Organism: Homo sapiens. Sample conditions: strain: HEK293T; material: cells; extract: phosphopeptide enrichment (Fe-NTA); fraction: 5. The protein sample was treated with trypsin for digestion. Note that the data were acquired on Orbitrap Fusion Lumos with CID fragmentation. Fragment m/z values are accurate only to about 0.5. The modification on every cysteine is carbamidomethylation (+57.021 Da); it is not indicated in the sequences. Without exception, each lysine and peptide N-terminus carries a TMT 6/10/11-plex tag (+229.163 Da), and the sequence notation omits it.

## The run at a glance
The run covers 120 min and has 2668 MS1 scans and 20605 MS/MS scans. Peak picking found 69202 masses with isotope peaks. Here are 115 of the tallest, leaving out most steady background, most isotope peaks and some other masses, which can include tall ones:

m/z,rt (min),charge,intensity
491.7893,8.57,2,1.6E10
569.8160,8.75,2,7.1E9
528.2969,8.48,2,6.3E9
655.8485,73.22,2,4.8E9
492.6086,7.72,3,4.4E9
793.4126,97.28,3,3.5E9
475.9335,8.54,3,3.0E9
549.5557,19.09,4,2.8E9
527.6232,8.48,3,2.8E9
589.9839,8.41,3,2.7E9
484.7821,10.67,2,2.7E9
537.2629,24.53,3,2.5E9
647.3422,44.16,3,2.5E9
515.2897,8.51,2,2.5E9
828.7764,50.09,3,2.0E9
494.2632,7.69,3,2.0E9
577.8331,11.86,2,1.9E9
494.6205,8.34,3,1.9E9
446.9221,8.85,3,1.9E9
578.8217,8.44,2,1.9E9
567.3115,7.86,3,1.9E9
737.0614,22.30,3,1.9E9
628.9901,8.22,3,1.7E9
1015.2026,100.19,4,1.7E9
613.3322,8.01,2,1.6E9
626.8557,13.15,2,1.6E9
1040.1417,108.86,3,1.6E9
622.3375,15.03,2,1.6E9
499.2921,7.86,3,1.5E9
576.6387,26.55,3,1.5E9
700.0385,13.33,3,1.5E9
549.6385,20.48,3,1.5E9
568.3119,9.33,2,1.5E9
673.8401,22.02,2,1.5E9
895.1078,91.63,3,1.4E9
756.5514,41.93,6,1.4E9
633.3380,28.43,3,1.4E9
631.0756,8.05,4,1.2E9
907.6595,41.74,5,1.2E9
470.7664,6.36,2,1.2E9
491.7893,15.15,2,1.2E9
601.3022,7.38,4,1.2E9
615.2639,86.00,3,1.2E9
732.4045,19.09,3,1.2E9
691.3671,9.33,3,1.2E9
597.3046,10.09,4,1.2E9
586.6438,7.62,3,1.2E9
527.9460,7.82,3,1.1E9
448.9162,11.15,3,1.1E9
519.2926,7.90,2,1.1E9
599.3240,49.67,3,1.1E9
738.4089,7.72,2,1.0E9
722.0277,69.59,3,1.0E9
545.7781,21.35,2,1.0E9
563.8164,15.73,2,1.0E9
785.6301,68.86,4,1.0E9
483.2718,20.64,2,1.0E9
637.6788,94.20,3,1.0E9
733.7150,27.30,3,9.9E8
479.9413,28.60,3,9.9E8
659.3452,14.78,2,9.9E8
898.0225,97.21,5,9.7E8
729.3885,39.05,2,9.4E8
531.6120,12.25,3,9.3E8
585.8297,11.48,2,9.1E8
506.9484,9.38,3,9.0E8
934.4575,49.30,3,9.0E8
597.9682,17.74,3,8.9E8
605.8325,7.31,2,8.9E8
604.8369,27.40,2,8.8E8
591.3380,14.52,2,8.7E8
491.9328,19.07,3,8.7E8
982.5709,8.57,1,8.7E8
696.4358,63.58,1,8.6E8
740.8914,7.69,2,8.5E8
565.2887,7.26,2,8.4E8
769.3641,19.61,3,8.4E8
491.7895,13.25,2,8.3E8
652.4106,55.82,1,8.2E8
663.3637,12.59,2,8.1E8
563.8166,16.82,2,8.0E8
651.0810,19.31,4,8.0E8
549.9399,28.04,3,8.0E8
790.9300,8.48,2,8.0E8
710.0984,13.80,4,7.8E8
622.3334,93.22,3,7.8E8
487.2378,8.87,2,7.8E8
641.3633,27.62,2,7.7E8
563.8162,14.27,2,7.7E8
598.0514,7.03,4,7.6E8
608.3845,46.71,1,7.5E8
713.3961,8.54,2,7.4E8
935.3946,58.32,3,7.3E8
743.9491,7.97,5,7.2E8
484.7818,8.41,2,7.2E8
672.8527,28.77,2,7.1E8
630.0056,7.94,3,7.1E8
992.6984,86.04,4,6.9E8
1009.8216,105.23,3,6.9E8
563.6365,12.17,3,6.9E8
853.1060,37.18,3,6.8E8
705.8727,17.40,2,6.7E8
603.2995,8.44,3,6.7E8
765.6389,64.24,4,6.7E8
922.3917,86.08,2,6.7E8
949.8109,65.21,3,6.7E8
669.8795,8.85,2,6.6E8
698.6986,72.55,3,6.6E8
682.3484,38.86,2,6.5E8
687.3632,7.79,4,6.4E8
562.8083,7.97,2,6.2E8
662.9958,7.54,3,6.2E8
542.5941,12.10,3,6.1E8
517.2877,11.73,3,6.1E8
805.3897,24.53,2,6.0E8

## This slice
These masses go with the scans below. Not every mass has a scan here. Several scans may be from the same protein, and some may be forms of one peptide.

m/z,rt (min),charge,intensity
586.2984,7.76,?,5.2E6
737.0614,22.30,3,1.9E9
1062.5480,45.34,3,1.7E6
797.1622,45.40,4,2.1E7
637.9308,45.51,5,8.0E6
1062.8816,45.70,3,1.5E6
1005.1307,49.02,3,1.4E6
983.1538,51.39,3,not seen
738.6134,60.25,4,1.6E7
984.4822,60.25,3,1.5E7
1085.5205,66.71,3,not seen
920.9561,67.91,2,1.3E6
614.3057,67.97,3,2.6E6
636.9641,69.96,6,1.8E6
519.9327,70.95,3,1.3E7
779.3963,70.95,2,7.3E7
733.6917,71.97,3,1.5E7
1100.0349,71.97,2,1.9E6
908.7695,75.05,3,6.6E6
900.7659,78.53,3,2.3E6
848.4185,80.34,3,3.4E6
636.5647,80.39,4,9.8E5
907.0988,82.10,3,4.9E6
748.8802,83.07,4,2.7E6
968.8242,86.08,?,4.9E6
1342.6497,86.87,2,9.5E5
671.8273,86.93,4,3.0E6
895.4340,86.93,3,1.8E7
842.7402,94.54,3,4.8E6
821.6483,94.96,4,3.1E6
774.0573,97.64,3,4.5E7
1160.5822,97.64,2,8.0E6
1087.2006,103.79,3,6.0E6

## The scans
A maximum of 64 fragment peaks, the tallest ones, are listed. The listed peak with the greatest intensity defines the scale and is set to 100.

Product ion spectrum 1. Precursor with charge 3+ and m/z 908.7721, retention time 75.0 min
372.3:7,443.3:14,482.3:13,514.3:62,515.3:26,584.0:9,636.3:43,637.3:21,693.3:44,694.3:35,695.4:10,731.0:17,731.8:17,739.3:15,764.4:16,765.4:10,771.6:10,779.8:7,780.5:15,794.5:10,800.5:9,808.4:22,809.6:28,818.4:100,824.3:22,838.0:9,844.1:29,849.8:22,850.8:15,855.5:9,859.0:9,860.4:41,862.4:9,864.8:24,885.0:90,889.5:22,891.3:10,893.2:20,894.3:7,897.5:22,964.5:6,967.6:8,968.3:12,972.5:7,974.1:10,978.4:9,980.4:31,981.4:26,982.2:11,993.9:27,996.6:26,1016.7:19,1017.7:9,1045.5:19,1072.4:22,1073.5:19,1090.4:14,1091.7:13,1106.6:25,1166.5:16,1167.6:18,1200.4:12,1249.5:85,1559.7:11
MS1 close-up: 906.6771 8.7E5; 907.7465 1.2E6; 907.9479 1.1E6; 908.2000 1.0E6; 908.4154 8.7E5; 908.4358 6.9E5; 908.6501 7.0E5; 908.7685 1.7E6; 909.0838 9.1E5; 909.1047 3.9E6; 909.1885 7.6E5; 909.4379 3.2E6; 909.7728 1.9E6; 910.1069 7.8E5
Fragment ions: 482.3 [y4+] | 636.3 [y6+ +PG] | 693.3 [y7+ +G] | 764.4 [y8+ +A] | 980.4 [y10+ +SE] | 1166.5 [y11+ +W] | 993.9 [y20++] | 372.3 [b2+ +AA] | 443.3 [b3+ +A] | 514.3 [b4+ +A] | 739.3 [b7+ +PGA] | 1090.4 [b10+ +S(ph)PS] | 779.8 [b16++] | 1016.7 [b20++] | 808.4 [b8-H3PO4+] | 1072.4 [b10-H2O+] | 731.0 [b16-H3PO4++] | 824.3 [b17-H3PO4++] | 967.6 [b20-H3PO4++] | 515.3 [b4+ M+1] | 637.3 [y6+ M+1] | 765.4 [y8+ M+1] | 1073.5 [b10-H2O+ M+1]
Best candidate: AAAAPGAS(ph)PSPGGDAAWSEAGPGPRPL
Confidence: 0.55
Other contenders: AAAAPGASPS(ph)PGGDAAWSEAGPGPRPL (prob. 0.45)
Localization is not certain.
From: DNA mismatch repair protein Msh6 (MSH6, P52701)

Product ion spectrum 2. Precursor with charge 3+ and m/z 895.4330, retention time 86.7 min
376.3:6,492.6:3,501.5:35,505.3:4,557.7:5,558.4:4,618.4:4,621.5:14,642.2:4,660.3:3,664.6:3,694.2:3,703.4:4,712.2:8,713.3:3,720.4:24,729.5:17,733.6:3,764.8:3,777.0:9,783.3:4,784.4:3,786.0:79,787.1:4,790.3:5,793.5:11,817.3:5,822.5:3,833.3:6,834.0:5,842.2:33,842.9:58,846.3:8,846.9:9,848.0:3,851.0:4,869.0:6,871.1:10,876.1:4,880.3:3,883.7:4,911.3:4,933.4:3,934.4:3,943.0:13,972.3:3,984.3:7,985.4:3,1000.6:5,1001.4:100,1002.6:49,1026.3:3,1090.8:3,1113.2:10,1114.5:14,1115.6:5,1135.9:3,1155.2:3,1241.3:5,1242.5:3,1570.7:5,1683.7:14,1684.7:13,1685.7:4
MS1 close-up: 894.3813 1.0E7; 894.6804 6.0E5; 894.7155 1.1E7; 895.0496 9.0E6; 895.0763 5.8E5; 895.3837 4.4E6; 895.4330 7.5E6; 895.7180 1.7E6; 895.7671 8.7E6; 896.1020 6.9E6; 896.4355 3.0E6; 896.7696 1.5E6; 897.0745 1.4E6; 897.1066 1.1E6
Fragment ions: 376.3 [y1+ +K] | 505.3 [y2+ +E] | 618.4 [y3+ +L] | 790.3 [y5+ +GD] | 1001.4 [y7+ +PN] | 501.5 [y7++] | 1114.5 [y8+ +L] | 557.7 [y8++] | 712.2 [b4+] | 783.3 [b5+ +A] | 911.3 [b6+ +Q] | 1026.3 [b7+ +D] | 1113.2 [b8+ +S] | 1241.3 [b10+ +GA] | 621.5 [b10++] | 664.6 [b11++ +S] | 729.5 [b12++ +E] | 1570.7 [b13+ +L] | 786.0 [b13++] | 1683.7 [b14+ +L] | 1155.2 [b20++] | 694.2 [b4-H2O+] | 720.4 [b12-H2O++] | 777.0 [b13-H2O++] | 793.5 [b14-H3PO4++] | 833.3 [b14-H2O++] | 842.2 [b14++ or b15-H3PO4++] | 1002.6 [y7+ M+1] | 1115.6 [y8+ M+1] | 1242.5 [b10+ M+1] | 1684.7 [b14+ M+1]
Best candidate: S(ph)PSMAQDSGASELLPNGDLEK
Confidence: 0.75
Other contenders: SPS(ph)MAQDSGASELLPNGDLEK (prob. 0.20)
Localization is not certain.
From: DNA (cytosine-5)-methyltransferase 3A (DNMT3A, Q9Y6K1)

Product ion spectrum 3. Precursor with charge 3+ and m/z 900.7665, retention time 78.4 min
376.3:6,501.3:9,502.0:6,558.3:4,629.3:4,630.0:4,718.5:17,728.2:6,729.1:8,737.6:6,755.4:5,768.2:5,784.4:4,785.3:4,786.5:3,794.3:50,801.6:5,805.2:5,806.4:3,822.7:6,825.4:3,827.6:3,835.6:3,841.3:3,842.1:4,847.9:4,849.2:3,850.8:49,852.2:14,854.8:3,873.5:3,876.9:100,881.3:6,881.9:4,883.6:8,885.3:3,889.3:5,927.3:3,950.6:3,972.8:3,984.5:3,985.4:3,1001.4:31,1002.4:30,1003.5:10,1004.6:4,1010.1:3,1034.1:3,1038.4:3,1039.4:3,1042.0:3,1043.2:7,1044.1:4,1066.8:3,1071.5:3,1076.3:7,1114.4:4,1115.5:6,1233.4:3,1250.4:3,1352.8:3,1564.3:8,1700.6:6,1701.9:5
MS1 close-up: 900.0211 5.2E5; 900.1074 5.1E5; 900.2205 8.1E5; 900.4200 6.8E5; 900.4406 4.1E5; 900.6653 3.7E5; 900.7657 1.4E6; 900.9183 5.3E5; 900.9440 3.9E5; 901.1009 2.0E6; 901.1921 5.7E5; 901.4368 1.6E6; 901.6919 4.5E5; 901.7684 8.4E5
Fragment ions: 376.3 [y1+ +K] | 1001.4 [y7+] | 501.3 [y7++] | 728.2 [b4+] | 927.3 [b6+ +AQ] | 629.3 [b10++] | 794.3 [b13++ +SEL] | 850.8 [b14++ +L] | 1042.0 [b18++]
Best candidate: S(ph)PSM(ox)AQDSGASELLPNGDLEK
Confidence: 0.65
Other contenders: SPS(ph)M(ox)AQDSGASELLPNGDLEK (prob. 0.15); SPSM(ox)AQDS(ph)GASELLPNGDLEK (prob. 0.05)
Localization is not certain.
From: DNA (cytosine-5)-methyltransferase 3A (DNMT3A, Q9Y6K1)

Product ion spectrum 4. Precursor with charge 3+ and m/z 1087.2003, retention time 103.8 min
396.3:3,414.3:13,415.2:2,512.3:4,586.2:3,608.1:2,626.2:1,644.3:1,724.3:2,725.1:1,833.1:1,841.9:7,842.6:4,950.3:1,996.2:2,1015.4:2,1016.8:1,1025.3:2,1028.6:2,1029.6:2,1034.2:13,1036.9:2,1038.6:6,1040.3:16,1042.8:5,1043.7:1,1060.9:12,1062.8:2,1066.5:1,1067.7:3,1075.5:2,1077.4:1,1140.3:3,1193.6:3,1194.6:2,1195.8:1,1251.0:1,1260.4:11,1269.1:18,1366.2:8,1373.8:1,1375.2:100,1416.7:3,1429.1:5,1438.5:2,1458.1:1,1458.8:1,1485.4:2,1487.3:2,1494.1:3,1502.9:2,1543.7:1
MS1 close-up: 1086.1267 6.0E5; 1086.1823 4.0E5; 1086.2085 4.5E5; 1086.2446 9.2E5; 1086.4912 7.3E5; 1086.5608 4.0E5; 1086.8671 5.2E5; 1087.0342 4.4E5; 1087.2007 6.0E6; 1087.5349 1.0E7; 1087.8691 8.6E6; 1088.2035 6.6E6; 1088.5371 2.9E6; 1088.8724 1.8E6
Fragment ions: 1015.4 [y8+] | 841.9 [y13++] | 1034.2 [y17++] | 1140.3 [y19++ +LV] | 1269.1 [y21++ +QE] | 512.3 [b2+ +TT(ph)] | 724.3 [b4+ +PD] | 1193.6 [b8+] | 1260.4 [y21-NH3++] | 414.3 [b2-H3PO4+] | 1494.1 [b24-H3PO4++] | 415.2 [b2-H3PO4+ M+1] | 725.1 [b4+ M+1] | 1194.6 [b8+ M+1]
Best candidate: TT(ph)PDQELVPASEPVWERPWSVEEIR
Confidence: 0.75
Other contenders: T(ph)TPDQELVPASEPVWERPWSVEEIR (prob. 0.10)
Localization is not certain.
From: WASH complex subunit 2C (WASHC2C, Q9Y4E1)

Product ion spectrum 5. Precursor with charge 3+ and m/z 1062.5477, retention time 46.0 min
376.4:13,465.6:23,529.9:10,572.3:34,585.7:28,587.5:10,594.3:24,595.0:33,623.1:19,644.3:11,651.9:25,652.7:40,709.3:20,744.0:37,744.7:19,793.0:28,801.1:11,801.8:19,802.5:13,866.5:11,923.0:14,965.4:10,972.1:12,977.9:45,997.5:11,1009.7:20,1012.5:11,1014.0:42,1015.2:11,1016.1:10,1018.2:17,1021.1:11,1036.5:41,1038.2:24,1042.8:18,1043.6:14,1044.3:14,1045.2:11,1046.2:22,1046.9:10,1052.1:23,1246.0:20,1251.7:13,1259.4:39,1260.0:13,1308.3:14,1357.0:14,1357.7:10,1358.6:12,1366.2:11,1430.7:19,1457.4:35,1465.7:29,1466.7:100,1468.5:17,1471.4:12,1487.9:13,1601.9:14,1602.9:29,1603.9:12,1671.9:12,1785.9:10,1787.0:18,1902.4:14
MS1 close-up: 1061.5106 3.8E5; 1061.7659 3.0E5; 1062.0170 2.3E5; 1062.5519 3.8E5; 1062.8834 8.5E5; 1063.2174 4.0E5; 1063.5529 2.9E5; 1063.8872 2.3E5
Fragment ions: 376.4 [y1+ +K] | 572.3 [y3+ +PV] | 465.6 [y4++ +K] | 529.9 [y5++ +E] | 651.9 [y7++ +DE] | 587.5 [b1+ +K] | 644.3 [b2+ +G] | 623.1 [b8++] | 1357.7 [b9+ +L] | 744.0 [b10++ +E] | 1601.9 [b11+ +D] | 1785.9 [b13-H3PO4+] | 1357.0 [b19-H3PO4++] | 801.8 [b11++ or y10-H3PO4++]
Best candidate: KGAAEEAELEDS(ph)DDEEKPVK
Confidence: 0.99
Other contenders: none in contention
From: Tuftelin-interacting protein 11 (TFIP11, Q9UBB9)

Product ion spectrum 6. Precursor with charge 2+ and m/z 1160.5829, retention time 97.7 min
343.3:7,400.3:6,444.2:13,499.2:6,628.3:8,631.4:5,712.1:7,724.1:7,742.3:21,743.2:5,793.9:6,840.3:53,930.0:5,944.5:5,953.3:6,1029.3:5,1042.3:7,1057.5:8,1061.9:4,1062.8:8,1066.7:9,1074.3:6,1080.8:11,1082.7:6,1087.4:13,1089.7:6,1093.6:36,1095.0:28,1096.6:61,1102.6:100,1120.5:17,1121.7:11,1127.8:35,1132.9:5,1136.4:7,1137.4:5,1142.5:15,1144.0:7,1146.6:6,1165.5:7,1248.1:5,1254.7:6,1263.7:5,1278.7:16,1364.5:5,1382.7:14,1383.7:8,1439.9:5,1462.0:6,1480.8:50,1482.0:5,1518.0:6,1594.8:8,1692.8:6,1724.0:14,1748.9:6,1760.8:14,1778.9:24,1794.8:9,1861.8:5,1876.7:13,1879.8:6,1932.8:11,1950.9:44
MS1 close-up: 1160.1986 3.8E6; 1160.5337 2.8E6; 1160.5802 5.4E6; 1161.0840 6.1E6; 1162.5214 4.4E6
Fragment ions: 1042.3 [y9+] | 1254.7 [y11+ +VL] | 1692.8 [y15+] | 1876.7 [y17+ +PS] | 343.3 [b1+ +L] | 444.2 [b2+ +T] | 953.3 [b7+] | 1066.7 [b8+ +I] | 1165.5 [b9+ +V] | 1278.7 [b10+ +L] | 1724.0 [b14+] | 1794.8 [b15+ +A] | 499.2 [y5-H3PO4+] | 742.3 [y7-H3PO4+] | 944.5 [y9-H3PO4+] | 1057.5 [y10-H3PO4+] | 1382.7 [y13-H3PO4+] | 1778.9 [y17-H3PO4+] | 930.0 [y17-H2O++] | 1879.8 [y18-H3PO4+] | 1950.9 [b17-H3PO4+] | 628.3 [b4+ or y6-H3PO4+] | 840.3 [y7+ or b6+] | 1480.8 [b12+ or y13+] | 1594.8 [b13+ or y15-H3PO4+] | 743.2 [y7-H3PO4+ M+1] | 1383.7 [y13-H3PO4+ M+1]
Best candidate: LTPSPDIIVLSDNEASS(ph)PR
Confidence: 0.85
Other contenders: LTPSPDIIVLSDNEAS(ph)SPR (prob. 0.10)
Localization is not certain.
From: Transcriptional repressor p66-beta (GATAD2B, Q8WXI9)

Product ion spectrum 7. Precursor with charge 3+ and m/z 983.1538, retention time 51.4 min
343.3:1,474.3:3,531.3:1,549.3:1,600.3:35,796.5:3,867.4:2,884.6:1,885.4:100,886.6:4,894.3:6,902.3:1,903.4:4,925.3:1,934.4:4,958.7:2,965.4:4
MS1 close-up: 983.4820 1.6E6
Fragment ions: 867.4 [y12++] | 343.3 [b1+ +I] | 934.4 [b15++] | 903.4 [y15-H3PO4++] | 885.4 [b15-H3PO4++]
Best candidate: INFLVNNGGGQFLS(ph)PAEHIS(ph)SK
Confidence: 0.25
Other contenders: INFLVNNGGGQFLS(ph)PAEHISS(ph)K (prob. 0.25); INFLVNNGGGQFLSPAEHIS(ph)S(ph)K (prob. 0.05)
Localization is not certain.
From: Peroxisomal trans-2-enoyl-CoA reductase (PECR, Q9BY49), if the peptide is right

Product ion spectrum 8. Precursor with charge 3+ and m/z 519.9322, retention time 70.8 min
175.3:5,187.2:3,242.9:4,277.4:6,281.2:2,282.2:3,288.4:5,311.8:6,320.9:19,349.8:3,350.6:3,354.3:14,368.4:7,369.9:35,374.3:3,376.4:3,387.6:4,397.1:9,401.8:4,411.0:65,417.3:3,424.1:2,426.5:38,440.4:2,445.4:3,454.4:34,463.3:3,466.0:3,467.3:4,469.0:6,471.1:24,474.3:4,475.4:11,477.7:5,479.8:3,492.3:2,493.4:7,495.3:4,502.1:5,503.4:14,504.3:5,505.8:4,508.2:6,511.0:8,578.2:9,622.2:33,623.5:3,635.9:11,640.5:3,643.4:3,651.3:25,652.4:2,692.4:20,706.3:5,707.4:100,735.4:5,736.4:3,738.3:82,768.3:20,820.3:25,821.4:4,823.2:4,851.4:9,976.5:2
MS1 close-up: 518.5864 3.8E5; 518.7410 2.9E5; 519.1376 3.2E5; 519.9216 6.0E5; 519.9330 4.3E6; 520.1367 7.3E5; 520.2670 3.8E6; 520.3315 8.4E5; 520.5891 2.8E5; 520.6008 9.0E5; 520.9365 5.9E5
Fragment ions: 651.3 [y5+] | 738.3 [y6+ +S] | 369.9 [y6++] | 851.4 [y7+ +I] | 426.5 [y7++] | 374.3 [b2+ +SG] | 578.2 [b4+ +FG] | 707.4 [b5+ +E] | 354.3 [b5++] | 820.3 [b6+ +I] | 411.0 [b6++] | 454.4 [b7++ +S] | 635.9 [b10++ +S(ph)PV] | 692.4 [b11++ +I] | 320.9 [y6-H3PO4++] | 976.5 [b8-H3PO4+] | 643.4 [b11-H3PO4++] | 652.4 [y5+ M+1] | 821.4 [b6+ M+1]
Best candidate: SGFGEISS(ph)PVIR
Confidence: 0.99
Other contenders: none in contention
From: Nuclear pore complex protein Nup107 (NUP107, P57740)

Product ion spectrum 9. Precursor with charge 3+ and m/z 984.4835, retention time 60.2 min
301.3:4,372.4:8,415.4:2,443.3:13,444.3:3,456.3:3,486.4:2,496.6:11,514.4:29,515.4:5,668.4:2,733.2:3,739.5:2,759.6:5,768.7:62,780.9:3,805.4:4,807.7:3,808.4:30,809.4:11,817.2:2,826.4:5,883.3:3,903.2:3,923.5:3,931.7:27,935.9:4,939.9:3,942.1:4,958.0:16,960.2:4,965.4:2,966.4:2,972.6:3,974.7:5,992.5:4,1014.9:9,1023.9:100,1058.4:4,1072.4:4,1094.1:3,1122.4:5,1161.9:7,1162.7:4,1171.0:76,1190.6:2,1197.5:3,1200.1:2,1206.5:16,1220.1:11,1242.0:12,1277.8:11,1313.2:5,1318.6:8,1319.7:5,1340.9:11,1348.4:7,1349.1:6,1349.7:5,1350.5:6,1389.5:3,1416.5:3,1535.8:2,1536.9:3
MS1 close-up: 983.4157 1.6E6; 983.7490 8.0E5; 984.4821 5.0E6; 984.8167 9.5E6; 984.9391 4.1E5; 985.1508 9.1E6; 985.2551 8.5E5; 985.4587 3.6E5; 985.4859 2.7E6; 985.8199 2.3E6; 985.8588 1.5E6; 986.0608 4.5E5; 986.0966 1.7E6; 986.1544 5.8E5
Fragment ions: 456.3 [y4+] | 496.6 [y10++] | 733.2 [y14++] | 1535.8 [y15+ +A] | 768.7 [y15++] | 883.3 [y18++ +GGD] | 931.7 [y19++ +P] | 1220.1 [y25++] | 301.3 [b1+ +A] | 372.4 [b2+ +A] | 443.3 [b3+ +A] | 514.4 [b4+ +A] | 668.4 [b6+ +PG] | 739.5 [b7+ +A] | 826.4 [b8+ +S] | 923.5 [b9+ +P] | 1416.5 [b14+] | 1190.6 [y12-NH3+] | 1206.5 [y26-H3PO4++] | 1242.0 [y27-H3PO4++] | 808.4 [b8-H2O+] | 992.5 [b10-H3PO4+] | 1072.4 [b10-H2O+] | 1318.6 [b14-H3PO4+] | 1200.1 [b25-H3PO4++] | 415.4 [a3+] | 486.4 [a4+] | 1014.9 [y20++ or y21-H3PO4++] | 444.3 [b3+ M+1] | 515.4 [b4+ M+1] | 809.4 [b8-H2O+ M+1] | 1319.7 [b14-H3PO4+ M+1]
Best candidate: AAAAPGASPS(ph)PGGDAAWSEAGPGPRPLAR
Confidence: 0.95
Other contenders: none in contention
From: DNA mismatch repair protein Msh6 (MSH6, P52701)

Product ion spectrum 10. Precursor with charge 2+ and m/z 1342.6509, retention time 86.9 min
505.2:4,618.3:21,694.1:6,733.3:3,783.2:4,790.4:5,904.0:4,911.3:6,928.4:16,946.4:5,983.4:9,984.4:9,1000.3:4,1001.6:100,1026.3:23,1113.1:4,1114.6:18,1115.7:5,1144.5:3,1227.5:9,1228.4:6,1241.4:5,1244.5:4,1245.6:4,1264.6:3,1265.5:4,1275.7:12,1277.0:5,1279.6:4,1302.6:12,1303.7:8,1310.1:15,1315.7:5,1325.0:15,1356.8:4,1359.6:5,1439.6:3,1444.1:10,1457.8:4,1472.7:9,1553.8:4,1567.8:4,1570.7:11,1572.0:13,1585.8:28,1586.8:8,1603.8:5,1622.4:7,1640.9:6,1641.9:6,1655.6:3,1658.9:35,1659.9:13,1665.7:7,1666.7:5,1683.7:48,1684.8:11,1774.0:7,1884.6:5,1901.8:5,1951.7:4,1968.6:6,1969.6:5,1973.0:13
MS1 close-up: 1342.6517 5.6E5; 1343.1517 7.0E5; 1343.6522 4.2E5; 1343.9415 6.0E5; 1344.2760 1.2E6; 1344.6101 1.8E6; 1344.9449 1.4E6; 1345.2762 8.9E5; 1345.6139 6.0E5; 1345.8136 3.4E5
Fragment ions: 505.2 [y2+ +EK] | 618.3 [y3+ +L] | 733.3 [y4+ +D] | 790.4 [y5+ +G] | 1001.6 [y7+ +PN] | 1114.6 [y8+ +L] | 1227.5 [y9+ +L] | 1356.8 [y10+ +E] | 1572.0 [y13+ +GAS] | 1658.9 [y14+ +S] | 1774.0 [y15+ +D] | 1973.0 [y17+ +AQ] | 1144.5 [y20++ +PSM] | 783.2 [b5+] | 911.3 [b6+ +Q] | 1026.3 [b7+ +D] | 1241.4 [b10+ +SGA] | 1570.7 [b13+ +SEL] | 1683.7 [b14+ +L] | 1553.8 [y13-H2O+] | 1640.9 [y14-H2O+] | 928.4 [b7-H3PO4+] | 1359.6 [b12-H3PO4+] | 1439.6 [b12-H2O+] | 1472.7 [b13-H3PO4+] | 1585.8 [b14-H3PO4+] | 1665.7 [b14-H2O+] | 1115.7 [y8+ M+1] | 1228.4 [y9+ M+1] | 1586.8 [b14-H3PO4+ M+1] | 1659.9 [y14+ M+1] | 1684.8 [b14+ M+1]
Best candidate: S(ph)PSMAQDSGASELLPNGDLEK
Confidence: 0.95
Other contenders: SPS(ph)MAQDSGASELLPNGDLEK (prob. 0.05)
Localization is not certain.
From: DNA (cytosine-5)-methyltransferase 3A (DNMT3A, Q9Y6K1)

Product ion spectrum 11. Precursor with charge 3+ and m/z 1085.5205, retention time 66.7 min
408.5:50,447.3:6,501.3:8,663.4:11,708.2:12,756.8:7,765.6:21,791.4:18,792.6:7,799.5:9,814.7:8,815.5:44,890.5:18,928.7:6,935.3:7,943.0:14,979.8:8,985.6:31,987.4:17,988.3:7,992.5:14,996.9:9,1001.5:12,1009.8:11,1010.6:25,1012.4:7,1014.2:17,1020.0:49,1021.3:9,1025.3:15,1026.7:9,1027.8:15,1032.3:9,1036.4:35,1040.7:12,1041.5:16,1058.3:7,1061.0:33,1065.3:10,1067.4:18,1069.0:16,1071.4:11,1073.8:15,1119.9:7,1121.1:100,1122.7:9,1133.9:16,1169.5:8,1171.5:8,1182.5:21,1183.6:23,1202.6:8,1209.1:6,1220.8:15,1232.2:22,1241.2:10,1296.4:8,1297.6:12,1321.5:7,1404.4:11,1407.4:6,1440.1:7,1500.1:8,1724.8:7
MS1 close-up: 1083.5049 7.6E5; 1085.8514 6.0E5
Fragment ions: 447.3 [y2+ +AK] | 663.4 [y4+ +SE] | 791.4 [y5+ +Q] | 890.5 [y6+ +V] | 1724.8 [y12+] | 815.5 [b3+ +KLD] | 408.5 [b3++] | 708.2 [b8++] | 765.6 [b9++ +D] | 1036.4 [b13++] | 1232.2 [b16++ +YEV] | 1296.4 [b17++ +Q] | 1404.4 [b19++ +SE] | 1440.1 [b20++ +A] | 1001.5 [y7-H2O+] | 1122.7 [y17-H3PO4++] | 987.4 [b13-H3PO4++] | 1069.0 [b14-H3PO4++] | 1133.9 [b15-H3PO4++] | 1182.5 [y8+ or b15++] | 792.6 [y5+ M+1]
Best candidate: KLDPEEEDDS(ph)FNNYEVQSEAK via the M+1 peak
Confidence: 0.98
Other contenders: none in contention
From: Calcineurin-binding protein cabin-1 (CABIN1, Q9Y6J0)

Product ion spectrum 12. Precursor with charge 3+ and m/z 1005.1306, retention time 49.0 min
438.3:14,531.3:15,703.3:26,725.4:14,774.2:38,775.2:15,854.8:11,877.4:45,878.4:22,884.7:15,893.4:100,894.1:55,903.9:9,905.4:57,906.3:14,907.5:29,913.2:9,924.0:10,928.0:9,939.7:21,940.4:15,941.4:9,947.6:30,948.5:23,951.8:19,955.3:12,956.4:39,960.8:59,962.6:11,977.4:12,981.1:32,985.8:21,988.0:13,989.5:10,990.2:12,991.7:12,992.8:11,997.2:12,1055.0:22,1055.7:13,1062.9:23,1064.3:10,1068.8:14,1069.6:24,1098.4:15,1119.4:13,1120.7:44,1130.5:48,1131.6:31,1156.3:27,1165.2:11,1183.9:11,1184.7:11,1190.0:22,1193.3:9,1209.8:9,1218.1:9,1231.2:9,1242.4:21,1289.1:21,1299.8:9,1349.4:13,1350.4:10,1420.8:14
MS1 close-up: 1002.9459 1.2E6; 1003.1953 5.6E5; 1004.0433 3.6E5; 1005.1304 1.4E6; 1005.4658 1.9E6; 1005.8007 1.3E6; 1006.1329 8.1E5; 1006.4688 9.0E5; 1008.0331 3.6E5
Fragment ions: 531.3 [y4+] | 703.3 [y6+ +GD] | 774.2 [y7+ +A] | 905.4 [y8+ +M] | 1349.4 [y12+] | 893.4 [y16++] | 977.4 [y17++ +S(ph)] | 1068.8 [y19++ +PS] | 438.3 [b2+ +AH] | 877.4 [b6+] | 913.2 [b14++] | 1055.0 [b17++ +ANV] | 1120.7 [b18++ +M] | 1156.3 [b19++ +A] | 1242.4 [b21++ +GD] | 1299.8 [b22++ +D] | 928.0 [y17-H3PO4++] | 1130.5 [b9-H3PO4+] | 1193.3 [b21-H3PO4++] | 956.4 [b16-H3PO4++ or b7-H2O+] | 775.2 [y7+ M+1] | 878.4 [b6+ M+1] | 906.3 [y8+ M+1] | 1131.6 [b9-H3PO4+ M+1] | 1350.4 [y12+ M+1]
Best candidate: AHPLTQPSS(ph)PPNQCANVMAGDDQIR
Confidence: 0.90
Other contenders: AHPLTQPS(ph)SPPNQCANVMAGDDQIR (prob. 0.10)
Localization is not certain.
From: Methylcytosine dioxygenase TET1 (TET1, Q8NFU7)

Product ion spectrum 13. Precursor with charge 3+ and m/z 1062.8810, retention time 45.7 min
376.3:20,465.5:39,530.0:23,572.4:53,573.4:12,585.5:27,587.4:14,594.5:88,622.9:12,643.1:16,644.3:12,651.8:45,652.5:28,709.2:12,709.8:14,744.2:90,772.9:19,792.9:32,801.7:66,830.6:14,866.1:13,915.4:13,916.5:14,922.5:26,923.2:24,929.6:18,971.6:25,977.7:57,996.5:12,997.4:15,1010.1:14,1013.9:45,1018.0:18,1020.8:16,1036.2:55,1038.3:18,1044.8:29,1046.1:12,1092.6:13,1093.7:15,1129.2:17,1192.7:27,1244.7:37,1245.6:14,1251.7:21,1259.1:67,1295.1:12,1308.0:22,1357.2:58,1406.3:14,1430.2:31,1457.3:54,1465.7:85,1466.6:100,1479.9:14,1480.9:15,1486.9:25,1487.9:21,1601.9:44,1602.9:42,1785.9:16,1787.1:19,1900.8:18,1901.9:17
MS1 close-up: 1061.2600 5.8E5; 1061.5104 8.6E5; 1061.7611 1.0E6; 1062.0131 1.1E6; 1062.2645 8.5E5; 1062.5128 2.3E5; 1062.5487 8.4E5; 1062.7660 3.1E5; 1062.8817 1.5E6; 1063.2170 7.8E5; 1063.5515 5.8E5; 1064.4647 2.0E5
Fragment ions: 376.3 [y1+ +K] | 572.4 [y3+ +PV] | 929.6 [y4+ +K] | 465.5 [y4++] | 530.0 [y5++ +E] | 594.5 [y6++ +E] | 651.8 [y7++ +D] | 709.8 [y8++ +D] | 971.6 [y12++] | 1036.2 [y13++ +E] | 587.4 [b1+ +K] | 1044.8 [b6+] | 1244.7 [b8+ +AE] | 622.9 [b8++] | 744.2 [b10++ +LE] | 1601.9 [b11+ +D] | 801.7 [b11++] | 1129.2 [b16++] | 1308.0 [b17++ +K] | 866.1 [y11-H3PO4++] | 922.5 [y12-H3PO4++] | 1785.9 [b13-H3PO4+] | 1900.8 [b14-H3PO4+] | 1259.1 [b17-H3PO4++] | 1486.9 [b10+ or y9-H3PO4+] | 573.4 [y3+ M+1] | 1245.6 [b8+ M+1] | 1602.9 [b11+ M+1] | 1787.1 [b13-H3PO4+ M+1] | 1901.9 [b14-H3PO4+ M+1]
Best candidate: KGAAEEAELEDS(ph)DDEEKPVK via the M+1 peak
Confidence: 0.99
Other contenders: none in contention
From: Tuftelin-interacting protein 11 (TFIP11, Q9UBB9)

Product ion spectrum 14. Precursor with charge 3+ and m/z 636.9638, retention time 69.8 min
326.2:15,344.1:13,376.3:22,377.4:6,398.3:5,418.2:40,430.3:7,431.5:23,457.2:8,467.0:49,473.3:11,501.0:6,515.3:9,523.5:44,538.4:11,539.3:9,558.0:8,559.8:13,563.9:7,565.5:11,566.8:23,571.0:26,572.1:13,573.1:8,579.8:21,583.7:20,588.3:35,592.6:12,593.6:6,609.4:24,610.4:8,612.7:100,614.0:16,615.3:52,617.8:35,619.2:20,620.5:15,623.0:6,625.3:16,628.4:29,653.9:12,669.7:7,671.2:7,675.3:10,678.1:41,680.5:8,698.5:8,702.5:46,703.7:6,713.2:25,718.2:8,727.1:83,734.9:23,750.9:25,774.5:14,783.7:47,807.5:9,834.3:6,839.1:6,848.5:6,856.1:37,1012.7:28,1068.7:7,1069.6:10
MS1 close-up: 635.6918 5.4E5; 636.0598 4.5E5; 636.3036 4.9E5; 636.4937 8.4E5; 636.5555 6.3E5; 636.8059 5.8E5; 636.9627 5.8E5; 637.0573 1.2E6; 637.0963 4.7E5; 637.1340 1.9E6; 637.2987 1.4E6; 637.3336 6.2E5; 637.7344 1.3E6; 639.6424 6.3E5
Fragment ions: none
Best candidate: unidentified

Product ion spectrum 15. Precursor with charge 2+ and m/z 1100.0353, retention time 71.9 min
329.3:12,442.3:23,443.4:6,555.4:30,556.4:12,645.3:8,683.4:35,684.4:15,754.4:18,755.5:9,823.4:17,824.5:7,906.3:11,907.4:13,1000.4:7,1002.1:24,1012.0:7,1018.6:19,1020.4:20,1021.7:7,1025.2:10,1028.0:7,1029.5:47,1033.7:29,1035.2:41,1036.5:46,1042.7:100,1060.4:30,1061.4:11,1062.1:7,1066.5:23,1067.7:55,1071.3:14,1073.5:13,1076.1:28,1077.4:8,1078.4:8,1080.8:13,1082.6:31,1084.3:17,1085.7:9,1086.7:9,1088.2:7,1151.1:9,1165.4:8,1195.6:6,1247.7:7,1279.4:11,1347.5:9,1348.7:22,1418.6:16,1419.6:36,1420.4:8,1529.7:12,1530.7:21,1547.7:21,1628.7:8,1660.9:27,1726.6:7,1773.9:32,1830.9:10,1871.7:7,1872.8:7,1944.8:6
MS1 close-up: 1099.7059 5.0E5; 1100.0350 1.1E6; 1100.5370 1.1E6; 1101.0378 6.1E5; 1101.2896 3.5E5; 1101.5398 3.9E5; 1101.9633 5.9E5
Fragment ions: 645.3 [y6+] | 906.3 [y8+ +NF] | 329.3 [b1+ +V] | 442.3 [b2+ +L] | 555.4 [b3+ +L] | 683.4 [b4+ +Q] | 754.4 [b5+ +A] | 1347.5 [y12-H3PO4+] | 1418.6 [y13-H3PO4+] | 823.4 [b6-H3PO4+] | 1066.5 [b8-H3PO4+] | 1195.6 [b9-H3PO4+] | 1021.7 [a7+] | 443.4 [b2+ M+1] | 556.4 [b3+ M+1] | 684.4 [b4+ M+1] | 755.5 [b5+ M+1] | 824.5 [b6-H3PO4+ M+1]
Best candidate: VLLQAS(ph)QDENFGNTTPR
Confidence: 0.99
Other contenders: none in contention
From: Nuclear pore complex protein Nup107 (NUP107, P57740)

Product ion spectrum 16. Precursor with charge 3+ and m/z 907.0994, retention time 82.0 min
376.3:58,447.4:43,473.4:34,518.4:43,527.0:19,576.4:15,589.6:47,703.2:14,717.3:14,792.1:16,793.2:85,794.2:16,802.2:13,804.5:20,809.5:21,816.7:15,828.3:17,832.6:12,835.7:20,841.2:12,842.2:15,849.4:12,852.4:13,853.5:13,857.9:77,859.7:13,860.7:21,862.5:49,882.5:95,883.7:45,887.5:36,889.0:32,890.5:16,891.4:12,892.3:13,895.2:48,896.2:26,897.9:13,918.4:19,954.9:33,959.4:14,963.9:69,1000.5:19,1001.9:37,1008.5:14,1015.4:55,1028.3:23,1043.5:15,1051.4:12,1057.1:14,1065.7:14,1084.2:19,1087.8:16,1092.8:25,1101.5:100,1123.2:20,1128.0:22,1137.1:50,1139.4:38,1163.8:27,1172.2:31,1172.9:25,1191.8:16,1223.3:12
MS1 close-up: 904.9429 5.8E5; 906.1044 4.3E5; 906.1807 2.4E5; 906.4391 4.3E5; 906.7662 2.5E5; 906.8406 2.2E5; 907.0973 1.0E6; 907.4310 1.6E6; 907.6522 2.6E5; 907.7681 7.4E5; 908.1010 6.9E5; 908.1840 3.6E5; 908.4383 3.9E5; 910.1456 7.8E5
Fragment ions: 376.3 [y1+ +K] | 447.4 [y2+ +A] | 518.4 [y3+ +A] | 589.6 [y4+ +A] | 804.5 [y6+ +SQ] | 918.4 [y7+ +N] | 963.9 [y17++] | 890.5 [b6+] | 1001.9 [b17++] | 1101.5 [b19++ +QA] | 1137.1 [b20++ +A] | 1172.9 [b21++ +A] | 959.4 [b7-H3PO4+] | 852.4 [b15-H3PO4++] | 1057.1 [b18-H2O++] | 1128.0 [b20-H2O++]
Best candidate: VSS(ph)PLPS(ph)PSAMTDAANSQAAAK
Confidence: 0.50
Other contenders: VSS(ph)PLPSPS(ph)AMTDAANSQAAAK (prob. 0.15); VS(ph)SPLPS(ph)PSAMTDAANSQAAAK (prob. 0.10); VSS(ph)PLPSPSAMT(ph)DAANSQAAAK (prob. 0.05)
Localization is not certain.
From: Transcriptional repressor p66-beta (GATAD2B, Q8WXI9), if the peptide is right

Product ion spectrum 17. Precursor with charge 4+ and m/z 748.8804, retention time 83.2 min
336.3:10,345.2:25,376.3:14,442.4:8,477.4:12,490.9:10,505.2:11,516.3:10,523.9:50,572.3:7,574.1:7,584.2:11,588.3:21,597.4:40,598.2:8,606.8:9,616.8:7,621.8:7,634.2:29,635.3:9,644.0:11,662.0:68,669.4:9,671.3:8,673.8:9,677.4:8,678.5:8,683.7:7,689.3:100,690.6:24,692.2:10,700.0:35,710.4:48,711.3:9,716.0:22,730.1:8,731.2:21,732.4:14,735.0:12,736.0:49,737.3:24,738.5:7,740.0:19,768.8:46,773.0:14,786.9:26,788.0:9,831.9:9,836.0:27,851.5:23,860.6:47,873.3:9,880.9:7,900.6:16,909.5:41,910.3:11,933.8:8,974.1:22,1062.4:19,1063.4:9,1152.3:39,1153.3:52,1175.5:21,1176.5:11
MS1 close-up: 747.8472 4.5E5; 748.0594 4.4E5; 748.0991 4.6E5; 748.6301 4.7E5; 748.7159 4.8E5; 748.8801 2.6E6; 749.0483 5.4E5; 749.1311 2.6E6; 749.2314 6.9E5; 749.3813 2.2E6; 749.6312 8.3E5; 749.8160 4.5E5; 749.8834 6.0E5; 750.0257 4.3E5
Fragment ions: 376.3 [y1+ +K] | 689.3 [y4+ +PDT] | 345.2 [y4++] | 523.9 [y5++ +K] | 597.4 [y6++ +F] | 662.0 [y7++ +E] | 880.9 [y11++] | 909.5 [y12++ +G] | 442.4 [b2+ +VI] | 1062.4 [b8+] | 1175.5 [b9+ +I] | 616.8 [b10++ +G] | 836.0 [b14++] | 974.1 [b16++ +EF] | 671.3 [y4-H2O+] | 831.9 [y11-H3PO4++] | 860.6 [y12-H3PO4++] | 737.3 [b13-H3PO4++] | 851.5 [b15-H3PO4++] | 900.6 [b15++ or y12-H2O++] | 1152.3 [b18-H3PO4++ or b17++] | 1063.4 [b8+ M+1] | 1176.5 [b9+ M+1]
Best candidate: VISDSESDIGGS(ph)DVEFKPDTK
Confidence: 0.99
Other contenders: none in contention
From: DNA mismatch repair protein Msh6 (MSH6, P52701)

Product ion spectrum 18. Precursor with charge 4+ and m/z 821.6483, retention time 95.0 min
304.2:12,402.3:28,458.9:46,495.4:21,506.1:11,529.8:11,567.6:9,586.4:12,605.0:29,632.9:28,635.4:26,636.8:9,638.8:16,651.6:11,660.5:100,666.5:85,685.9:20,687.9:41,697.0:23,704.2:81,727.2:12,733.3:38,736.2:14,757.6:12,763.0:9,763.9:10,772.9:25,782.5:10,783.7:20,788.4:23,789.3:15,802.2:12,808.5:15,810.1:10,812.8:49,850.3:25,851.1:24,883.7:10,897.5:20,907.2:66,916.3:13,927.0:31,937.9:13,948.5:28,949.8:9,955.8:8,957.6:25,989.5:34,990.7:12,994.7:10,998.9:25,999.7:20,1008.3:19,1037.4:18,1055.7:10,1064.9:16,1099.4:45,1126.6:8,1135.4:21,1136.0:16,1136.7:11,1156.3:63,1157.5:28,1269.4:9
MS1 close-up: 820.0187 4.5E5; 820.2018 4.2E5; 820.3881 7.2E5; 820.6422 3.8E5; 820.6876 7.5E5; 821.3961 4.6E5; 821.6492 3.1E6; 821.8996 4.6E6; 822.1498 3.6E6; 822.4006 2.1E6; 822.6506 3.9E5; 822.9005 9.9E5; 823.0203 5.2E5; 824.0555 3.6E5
Fragment ions: 304.2 [y2+ +ER] | 506.1 [y4+ +SD] | 635.4 [y5+ +E] | 989.5 [y8+ +PEQ] | 495.4 [y8++] | 1156.3 [y9+ +S(ph)] | 1269.4 [y10+ +I] | 685.9 [y11++ +T] | 666.5 [b4+] | 458.9 [b6++ +HI] | 697.0 [b10++] | 567.6 [b13+++ +PPL] | 907.2 [b14++ +L] | 957.6 [b15++ +T] | 1008.3 [b16++ +T] | 1064.9 [b17++ +I] | 927.0 [b22+++] | 1055.7 [b17-H2O++] | 1099.4 [b18-H3PO4++] | 733.3 [b18-H3PO4+++] | 402.3 [b5++ or y3-NH3+] | 1136.0 [y19++ or y20-H3PO4++] | 990.7 [y8+ M+1]
Best candidate: AHLDHIPDYTPPLLTTIS(ph)PEQESDER
Confidence: 0.98
Other contenders: none in contention
From: CLK4-associating serine/arginine rich protein (CLASRP, Q8N2M8)

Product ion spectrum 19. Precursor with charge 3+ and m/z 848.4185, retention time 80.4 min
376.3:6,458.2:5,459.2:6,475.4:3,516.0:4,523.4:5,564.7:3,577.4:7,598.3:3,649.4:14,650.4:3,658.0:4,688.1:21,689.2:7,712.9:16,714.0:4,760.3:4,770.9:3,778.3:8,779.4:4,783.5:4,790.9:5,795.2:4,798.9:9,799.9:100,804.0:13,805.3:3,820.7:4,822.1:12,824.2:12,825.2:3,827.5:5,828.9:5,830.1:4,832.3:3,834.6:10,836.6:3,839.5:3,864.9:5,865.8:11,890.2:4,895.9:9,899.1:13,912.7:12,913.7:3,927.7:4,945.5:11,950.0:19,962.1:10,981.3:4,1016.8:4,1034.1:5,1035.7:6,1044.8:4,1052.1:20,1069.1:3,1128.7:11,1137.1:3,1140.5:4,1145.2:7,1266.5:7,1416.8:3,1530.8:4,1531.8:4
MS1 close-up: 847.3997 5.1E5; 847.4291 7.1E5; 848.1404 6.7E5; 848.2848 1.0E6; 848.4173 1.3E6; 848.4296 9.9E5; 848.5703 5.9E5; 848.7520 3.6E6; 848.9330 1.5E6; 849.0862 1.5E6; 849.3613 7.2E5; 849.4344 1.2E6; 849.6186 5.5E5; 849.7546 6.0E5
Fragment ions: 376.3 [y1+ +K] | 523.4 [y2+ +F] | 1128.7 [y7+] | 564.7 [y7++] | 598.3 [b4+] | 783.5 [b6+ +NA] | 1530.8 [b13+] | 834.6 [b14++ +H] | 899.1 [b15++ +E] | 927.7 [b16++ +G] | 649.4 [y4-H3PO4+] | 778.3 [y5-H3PO4+] | 516.0 [y7-H3PO4++] | 1016.8 [y17-H3PO4++] | 1052.1 [y18-H3PO4++] | 962.1 [b17-H3PO4++] | 1035.7 [b18-H3PO4++] | 650.4 [y4-H3PO4+ M+1] | 779.4 [y5-H3PO4+ M+1] | 1531.8 [b13+ M+1]
Best candidate: IAALNASSTIEDDHEGS(ph)FK
Confidence: 0.99
Other contenders: none in contention
From: Calcineurin-binding protein cabin-1 (CABIN1, Q9Y6J0)

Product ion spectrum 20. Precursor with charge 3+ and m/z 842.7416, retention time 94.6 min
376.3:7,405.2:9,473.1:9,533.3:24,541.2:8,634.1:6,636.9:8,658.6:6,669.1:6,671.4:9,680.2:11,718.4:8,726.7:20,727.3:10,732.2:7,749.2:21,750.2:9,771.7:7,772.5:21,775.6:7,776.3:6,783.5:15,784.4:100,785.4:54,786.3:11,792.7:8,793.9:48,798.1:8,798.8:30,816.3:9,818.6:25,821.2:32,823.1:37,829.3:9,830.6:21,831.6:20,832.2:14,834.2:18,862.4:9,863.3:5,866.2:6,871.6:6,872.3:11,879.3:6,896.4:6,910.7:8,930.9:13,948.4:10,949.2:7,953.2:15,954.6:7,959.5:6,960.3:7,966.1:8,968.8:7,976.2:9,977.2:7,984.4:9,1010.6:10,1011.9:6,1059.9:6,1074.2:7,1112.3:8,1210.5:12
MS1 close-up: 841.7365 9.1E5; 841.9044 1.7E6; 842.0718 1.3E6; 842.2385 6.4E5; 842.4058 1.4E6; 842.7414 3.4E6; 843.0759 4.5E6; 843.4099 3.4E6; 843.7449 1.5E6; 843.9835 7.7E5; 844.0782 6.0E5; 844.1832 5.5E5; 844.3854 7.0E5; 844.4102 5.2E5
Fragment ions: 405.2 [y3+ +TER] | 533.3 [y5+ +GA] | 680.2 [y6+ +F] | 960.3 [y8+ +LS(ph)] | 1074.2 [y9+ +N] | 872.3 [y15++] | 671.4 [b4+] | 784.4 [b5+ +I] | 1010.6 [b7+ +PE] | 1210.5 [b9+ +EA] | 726.7 [b11++ +NQ] | 749.2 [y7-H3PO4+] | 829.3 [y7-H2O+] | 862.4 [y8-H3PO4+] | 879.3 [y16-H3PO4++] | 948.4 [b15-H3PO4++] | 823.1 [y14++ or y15-H3PO4++] | 750.2 [y7-H3PO4+ M+1] | 785.4 [b5+ M+1] | 863.3 [y8-H3PO4+ M+1]
Best candidate: INVDIPEEANQNLS(ph)FGATER
Confidence: 0.98
Other contenders: none in contention
From: Leucine-rich repeat-containing protein 40 (LRRC40, Q9H9A6)

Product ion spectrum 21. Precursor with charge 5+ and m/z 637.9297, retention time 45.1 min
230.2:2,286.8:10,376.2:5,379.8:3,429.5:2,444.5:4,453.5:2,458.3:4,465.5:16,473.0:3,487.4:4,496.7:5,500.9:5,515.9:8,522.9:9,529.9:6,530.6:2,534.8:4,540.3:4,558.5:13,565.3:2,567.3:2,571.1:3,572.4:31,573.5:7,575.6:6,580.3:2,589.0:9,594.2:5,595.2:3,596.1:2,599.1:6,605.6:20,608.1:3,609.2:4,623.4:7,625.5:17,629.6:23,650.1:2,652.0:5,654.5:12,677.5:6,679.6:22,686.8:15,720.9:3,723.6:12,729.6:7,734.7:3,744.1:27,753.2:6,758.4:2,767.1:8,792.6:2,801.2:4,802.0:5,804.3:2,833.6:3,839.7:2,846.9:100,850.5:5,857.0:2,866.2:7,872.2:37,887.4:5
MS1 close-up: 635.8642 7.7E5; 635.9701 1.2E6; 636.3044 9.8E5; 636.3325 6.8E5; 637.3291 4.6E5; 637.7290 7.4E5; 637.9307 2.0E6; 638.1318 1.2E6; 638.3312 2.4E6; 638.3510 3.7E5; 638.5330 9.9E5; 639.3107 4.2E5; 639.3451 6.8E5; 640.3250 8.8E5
Same neutral mass as scan 5, in a different charge state. The peaks in common include scan 5's y1+, y3+ and y4++.
Fragment ions: 376.2 [y1+ +K] | 572.4 [y3+ +PV] | 286.8 [y3++] | 465.5 [y4++ +K] | 850.5 [y10++] | 522.9 [b6++] | 558.5 [b7++ +A] | 679.6 [b9++ +EL] | 872.2 [b17+++] | 744.1 [b10++ or y9-H3PO4++] | 573.5 [y3+ M+1]
Best candidate: KGAAEEAELEDS(ph)DDEEKPVK
Confidence: 0.99
Other contenders: none in contention
From: Tuftelin-interacting protein 11 (TFIP11, Q9UBB9)

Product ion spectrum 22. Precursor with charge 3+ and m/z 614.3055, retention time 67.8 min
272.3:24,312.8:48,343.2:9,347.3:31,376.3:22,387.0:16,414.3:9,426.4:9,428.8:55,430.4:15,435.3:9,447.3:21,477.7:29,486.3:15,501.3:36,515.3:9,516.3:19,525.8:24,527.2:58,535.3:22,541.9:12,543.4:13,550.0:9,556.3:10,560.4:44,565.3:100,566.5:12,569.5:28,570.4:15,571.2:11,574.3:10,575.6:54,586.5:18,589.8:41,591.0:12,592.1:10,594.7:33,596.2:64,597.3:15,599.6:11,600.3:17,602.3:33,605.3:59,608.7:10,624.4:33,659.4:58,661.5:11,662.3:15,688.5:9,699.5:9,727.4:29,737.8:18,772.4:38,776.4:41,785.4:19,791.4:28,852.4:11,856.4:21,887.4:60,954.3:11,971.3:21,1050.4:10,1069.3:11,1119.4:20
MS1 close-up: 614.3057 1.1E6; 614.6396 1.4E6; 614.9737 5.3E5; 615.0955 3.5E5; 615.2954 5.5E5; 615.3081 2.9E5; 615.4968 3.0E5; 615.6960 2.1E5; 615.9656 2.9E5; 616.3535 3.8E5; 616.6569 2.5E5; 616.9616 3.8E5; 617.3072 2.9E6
Fragment ions: 272.3 [y2+ +PR] | 343.2 [y3+ +A] | 430.4 [y4+ +S] | 527.2 [y5+ +P] | 624.4 [y6+ +P] | 312.8 [y6++] | 791.4 [y7+ +S(ph)] | 954.3 [y8+ +Y] | 477.7 [y8++] | 1069.3 [y9+ +D] | 535.3 [y9++] | 414.3 [b2+ +AL] | 501.3 [b3+ +S] | 602.3 [b4+ +T] | 659.4 [b5+ +G] | 772.4 [b6+ +L] | 887.4 [b7+ +D] | 1050.4 [b8+ +Y] | 525.8 [b8++] | 347.3 [y7-H3PO4++] | 856.4 [y8-H3PO4+] | 428.8 [y8-H3PO4++] | 486.3 [y9-H3PO4++] | 435.3 [b7-H2O++] | 560.4 [b9-H3PO4++] | 600.3 [b9-H2O++] | 776.4 [b13-H2O++]
Best candidate: ALSTGLDYS(ph)PPSAPR
Confidence: 0.99
Other contenders: none in contention
From: Ataxin-1 (ATXN1, P54253)

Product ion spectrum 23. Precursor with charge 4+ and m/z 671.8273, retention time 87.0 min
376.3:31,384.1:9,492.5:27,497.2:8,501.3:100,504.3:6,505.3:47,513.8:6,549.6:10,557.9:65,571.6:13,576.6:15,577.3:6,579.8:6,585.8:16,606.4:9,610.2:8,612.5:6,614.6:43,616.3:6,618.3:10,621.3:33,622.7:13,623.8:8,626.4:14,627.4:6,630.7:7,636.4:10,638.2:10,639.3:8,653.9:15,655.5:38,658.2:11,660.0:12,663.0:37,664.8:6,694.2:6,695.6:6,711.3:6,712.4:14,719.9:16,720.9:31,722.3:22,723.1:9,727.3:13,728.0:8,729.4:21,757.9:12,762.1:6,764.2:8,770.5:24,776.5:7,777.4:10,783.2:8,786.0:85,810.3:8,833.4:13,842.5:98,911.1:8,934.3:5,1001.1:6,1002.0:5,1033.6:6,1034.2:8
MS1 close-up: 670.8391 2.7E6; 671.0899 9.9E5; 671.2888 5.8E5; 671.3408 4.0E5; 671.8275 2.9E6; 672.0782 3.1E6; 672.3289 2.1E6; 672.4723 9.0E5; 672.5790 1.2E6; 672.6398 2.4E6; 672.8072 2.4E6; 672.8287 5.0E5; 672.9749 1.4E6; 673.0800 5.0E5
The same neutral mass as scan 10, in a different charge state and at about the same time. The peaks in common include that scan's b5+, y2+ and y3+.
Fragment ions: 376.3 [y1+ +K] | 505.3 [y2+ +E] | 618.3 [y3+ +L] | 501.3 [y7++] | 557.9 [y8++ +L] | 614.6 [y9++ +L] | 722.3 [y11++ +SE] | 757.9 [y12++ +A] | 712.4 [b4+] | 783.2 [b5+ +A] | 621.3 [b10++] | 664.8 [b11++ +S] | 729.4 [b12++ +E] | 786.0 [b13++ +L] | 842.5 [b14++ +L] | 694.2 [b4-H2O+] | 833.4 [b14-H2O++]
Best candidate: S(ph)PSMAQDSGASELLPNGDLEK
Confidence: 0.70
Other contenders: SPS(ph)MAQDSGASELLPNGDLEK (prob. 0.25)
Localization is not certain.
From: DNA (cytosine-5)-methyltransferase 3A (DNMT3A, Q9Y6K1)

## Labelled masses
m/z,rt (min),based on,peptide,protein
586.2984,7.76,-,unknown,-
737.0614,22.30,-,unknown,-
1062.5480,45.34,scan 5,KGAAEEAELEDS(ph)DDEEKPVK,TFIP11
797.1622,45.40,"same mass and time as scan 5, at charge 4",KGAAEEAELEDS(ph)DDEEKPVK,TFIP11
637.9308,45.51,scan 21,KGAAEEAELEDS(ph)DDEEKPVK,TFIP11
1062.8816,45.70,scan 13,KGAAEEAELEDS(ph)DDEEKPVK via the M+1 peak,TFIP11
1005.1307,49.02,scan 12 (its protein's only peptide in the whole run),AHPLTQPSS(ph)PPNQCANVMAGDDQIR (site uncertain),TET1 (rests on one peptide)
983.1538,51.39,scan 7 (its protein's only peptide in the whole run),INFLVNNGGGQFLS(ph)PAEHIS(ph)SK (only a guess),"PECR, if the peptide is right (rests on one peptide)"
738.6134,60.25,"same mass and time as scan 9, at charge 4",AAAAPGASPS(ph)PGGDAAWSEAGPGPRPLAR,MSH6
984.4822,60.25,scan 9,AAAAPGASPS(ph)PGGDAAWSEAGPGPRPLAR,MSH6
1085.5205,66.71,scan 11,KLDPEEEDDS(ph)FNNYEVQSEAK via the M+1 peak,CABIN1
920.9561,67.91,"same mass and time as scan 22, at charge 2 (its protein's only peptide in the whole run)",ALSTGLDYS(ph)PPSAPR,ATXN1 (rests on one peptide)
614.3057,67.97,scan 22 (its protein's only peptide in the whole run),ALSTGLDYS(ph)PPSAPR,ATXN1 (rests on one peptide)
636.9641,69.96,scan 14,unknown,-
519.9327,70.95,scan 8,SGFGEISS(ph)PVIR,NUP107
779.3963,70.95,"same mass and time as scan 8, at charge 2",SGFGEISS(ph)PVIR,NUP107
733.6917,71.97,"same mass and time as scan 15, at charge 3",VLLQAS(ph)QDENFGNTTPR,NUP107
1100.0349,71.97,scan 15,VLLQAS(ph)QDENFGNTTPR,NUP107
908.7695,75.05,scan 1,AAAAPGAS(ph)PSPGGDAAWSEAGPGPRPL (site uncertain),MSH6
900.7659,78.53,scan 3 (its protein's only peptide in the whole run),S(ph)PSM(ox)AQDSGASELLPNGDLEK (site uncertain),DNMT3A (rests on one peptide)
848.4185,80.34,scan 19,IAALNASSTIEDDHEGS(ph)FK,CABIN1
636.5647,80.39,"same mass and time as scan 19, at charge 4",IAALNASSTIEDDHEGS(ph)FK,CABIN1
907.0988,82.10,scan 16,VSS(ph)PLPS(ph)PSAMTDAANSQAAAK (only a guess),"GATAD2B, if the peptide is right"
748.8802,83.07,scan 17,VISDSESDIGGS(ph)DVEFKPDTK,MSH6
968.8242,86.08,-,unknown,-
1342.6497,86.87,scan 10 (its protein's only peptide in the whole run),S(ph)PSMAQDSGASELLPNGDLEK (site uncertain),DNMT3A (rests on one peptide)
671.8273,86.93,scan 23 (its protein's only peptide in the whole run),S(ph)PSMAQDSGASELLPNGDLEK (site uncertain),DNMT3A (rests on one peptide)
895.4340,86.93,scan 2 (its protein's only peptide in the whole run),S(ph)PSMAQDSGASELLPNGDLEK (site uncertain),DNMT3A (rests on one peptide)
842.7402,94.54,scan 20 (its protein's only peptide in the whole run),INVDIPEEANQNLS(ph)FGATER,LRRC40 (rests on one peptide)
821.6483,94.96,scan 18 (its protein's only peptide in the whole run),AHLDHIPDYTPPLLTTIS(ph)PEQESDER,CLASRP (rests on one peptide)
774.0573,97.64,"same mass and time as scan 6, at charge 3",LTPSPDIIVLSDNEASS(ph)PR (site uncertain),GATAD2B
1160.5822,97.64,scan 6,LTPSPDIIVLSDNEASS(ph)PR (site uncertain),GATAD2B
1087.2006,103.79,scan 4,TT(ph)PDQELVPASEPVWERPWSVEEIR (site uncertain),WASHC2C

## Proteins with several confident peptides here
- Scans 1, 9 and 17: 3 peptides of DNA mismatch repair protein Msh6 (MSH6, P52701). These scans cover residues 34-62 and 250-270 of its 1360 residues.
- Scans 8 and 15: 2 peptides of Nuclear pore complex protein Nup107 (NUP107, P57740). These scans cover residues 4-15 and 32-48 of its 925 residues.
- Scans 11 and 19: 2 peptides of Calcineurin-binding protein cabin-1 (CABIN1, Q9Y6J0). These scans cover residues 4-22 and 424-444 of its 2220 residues.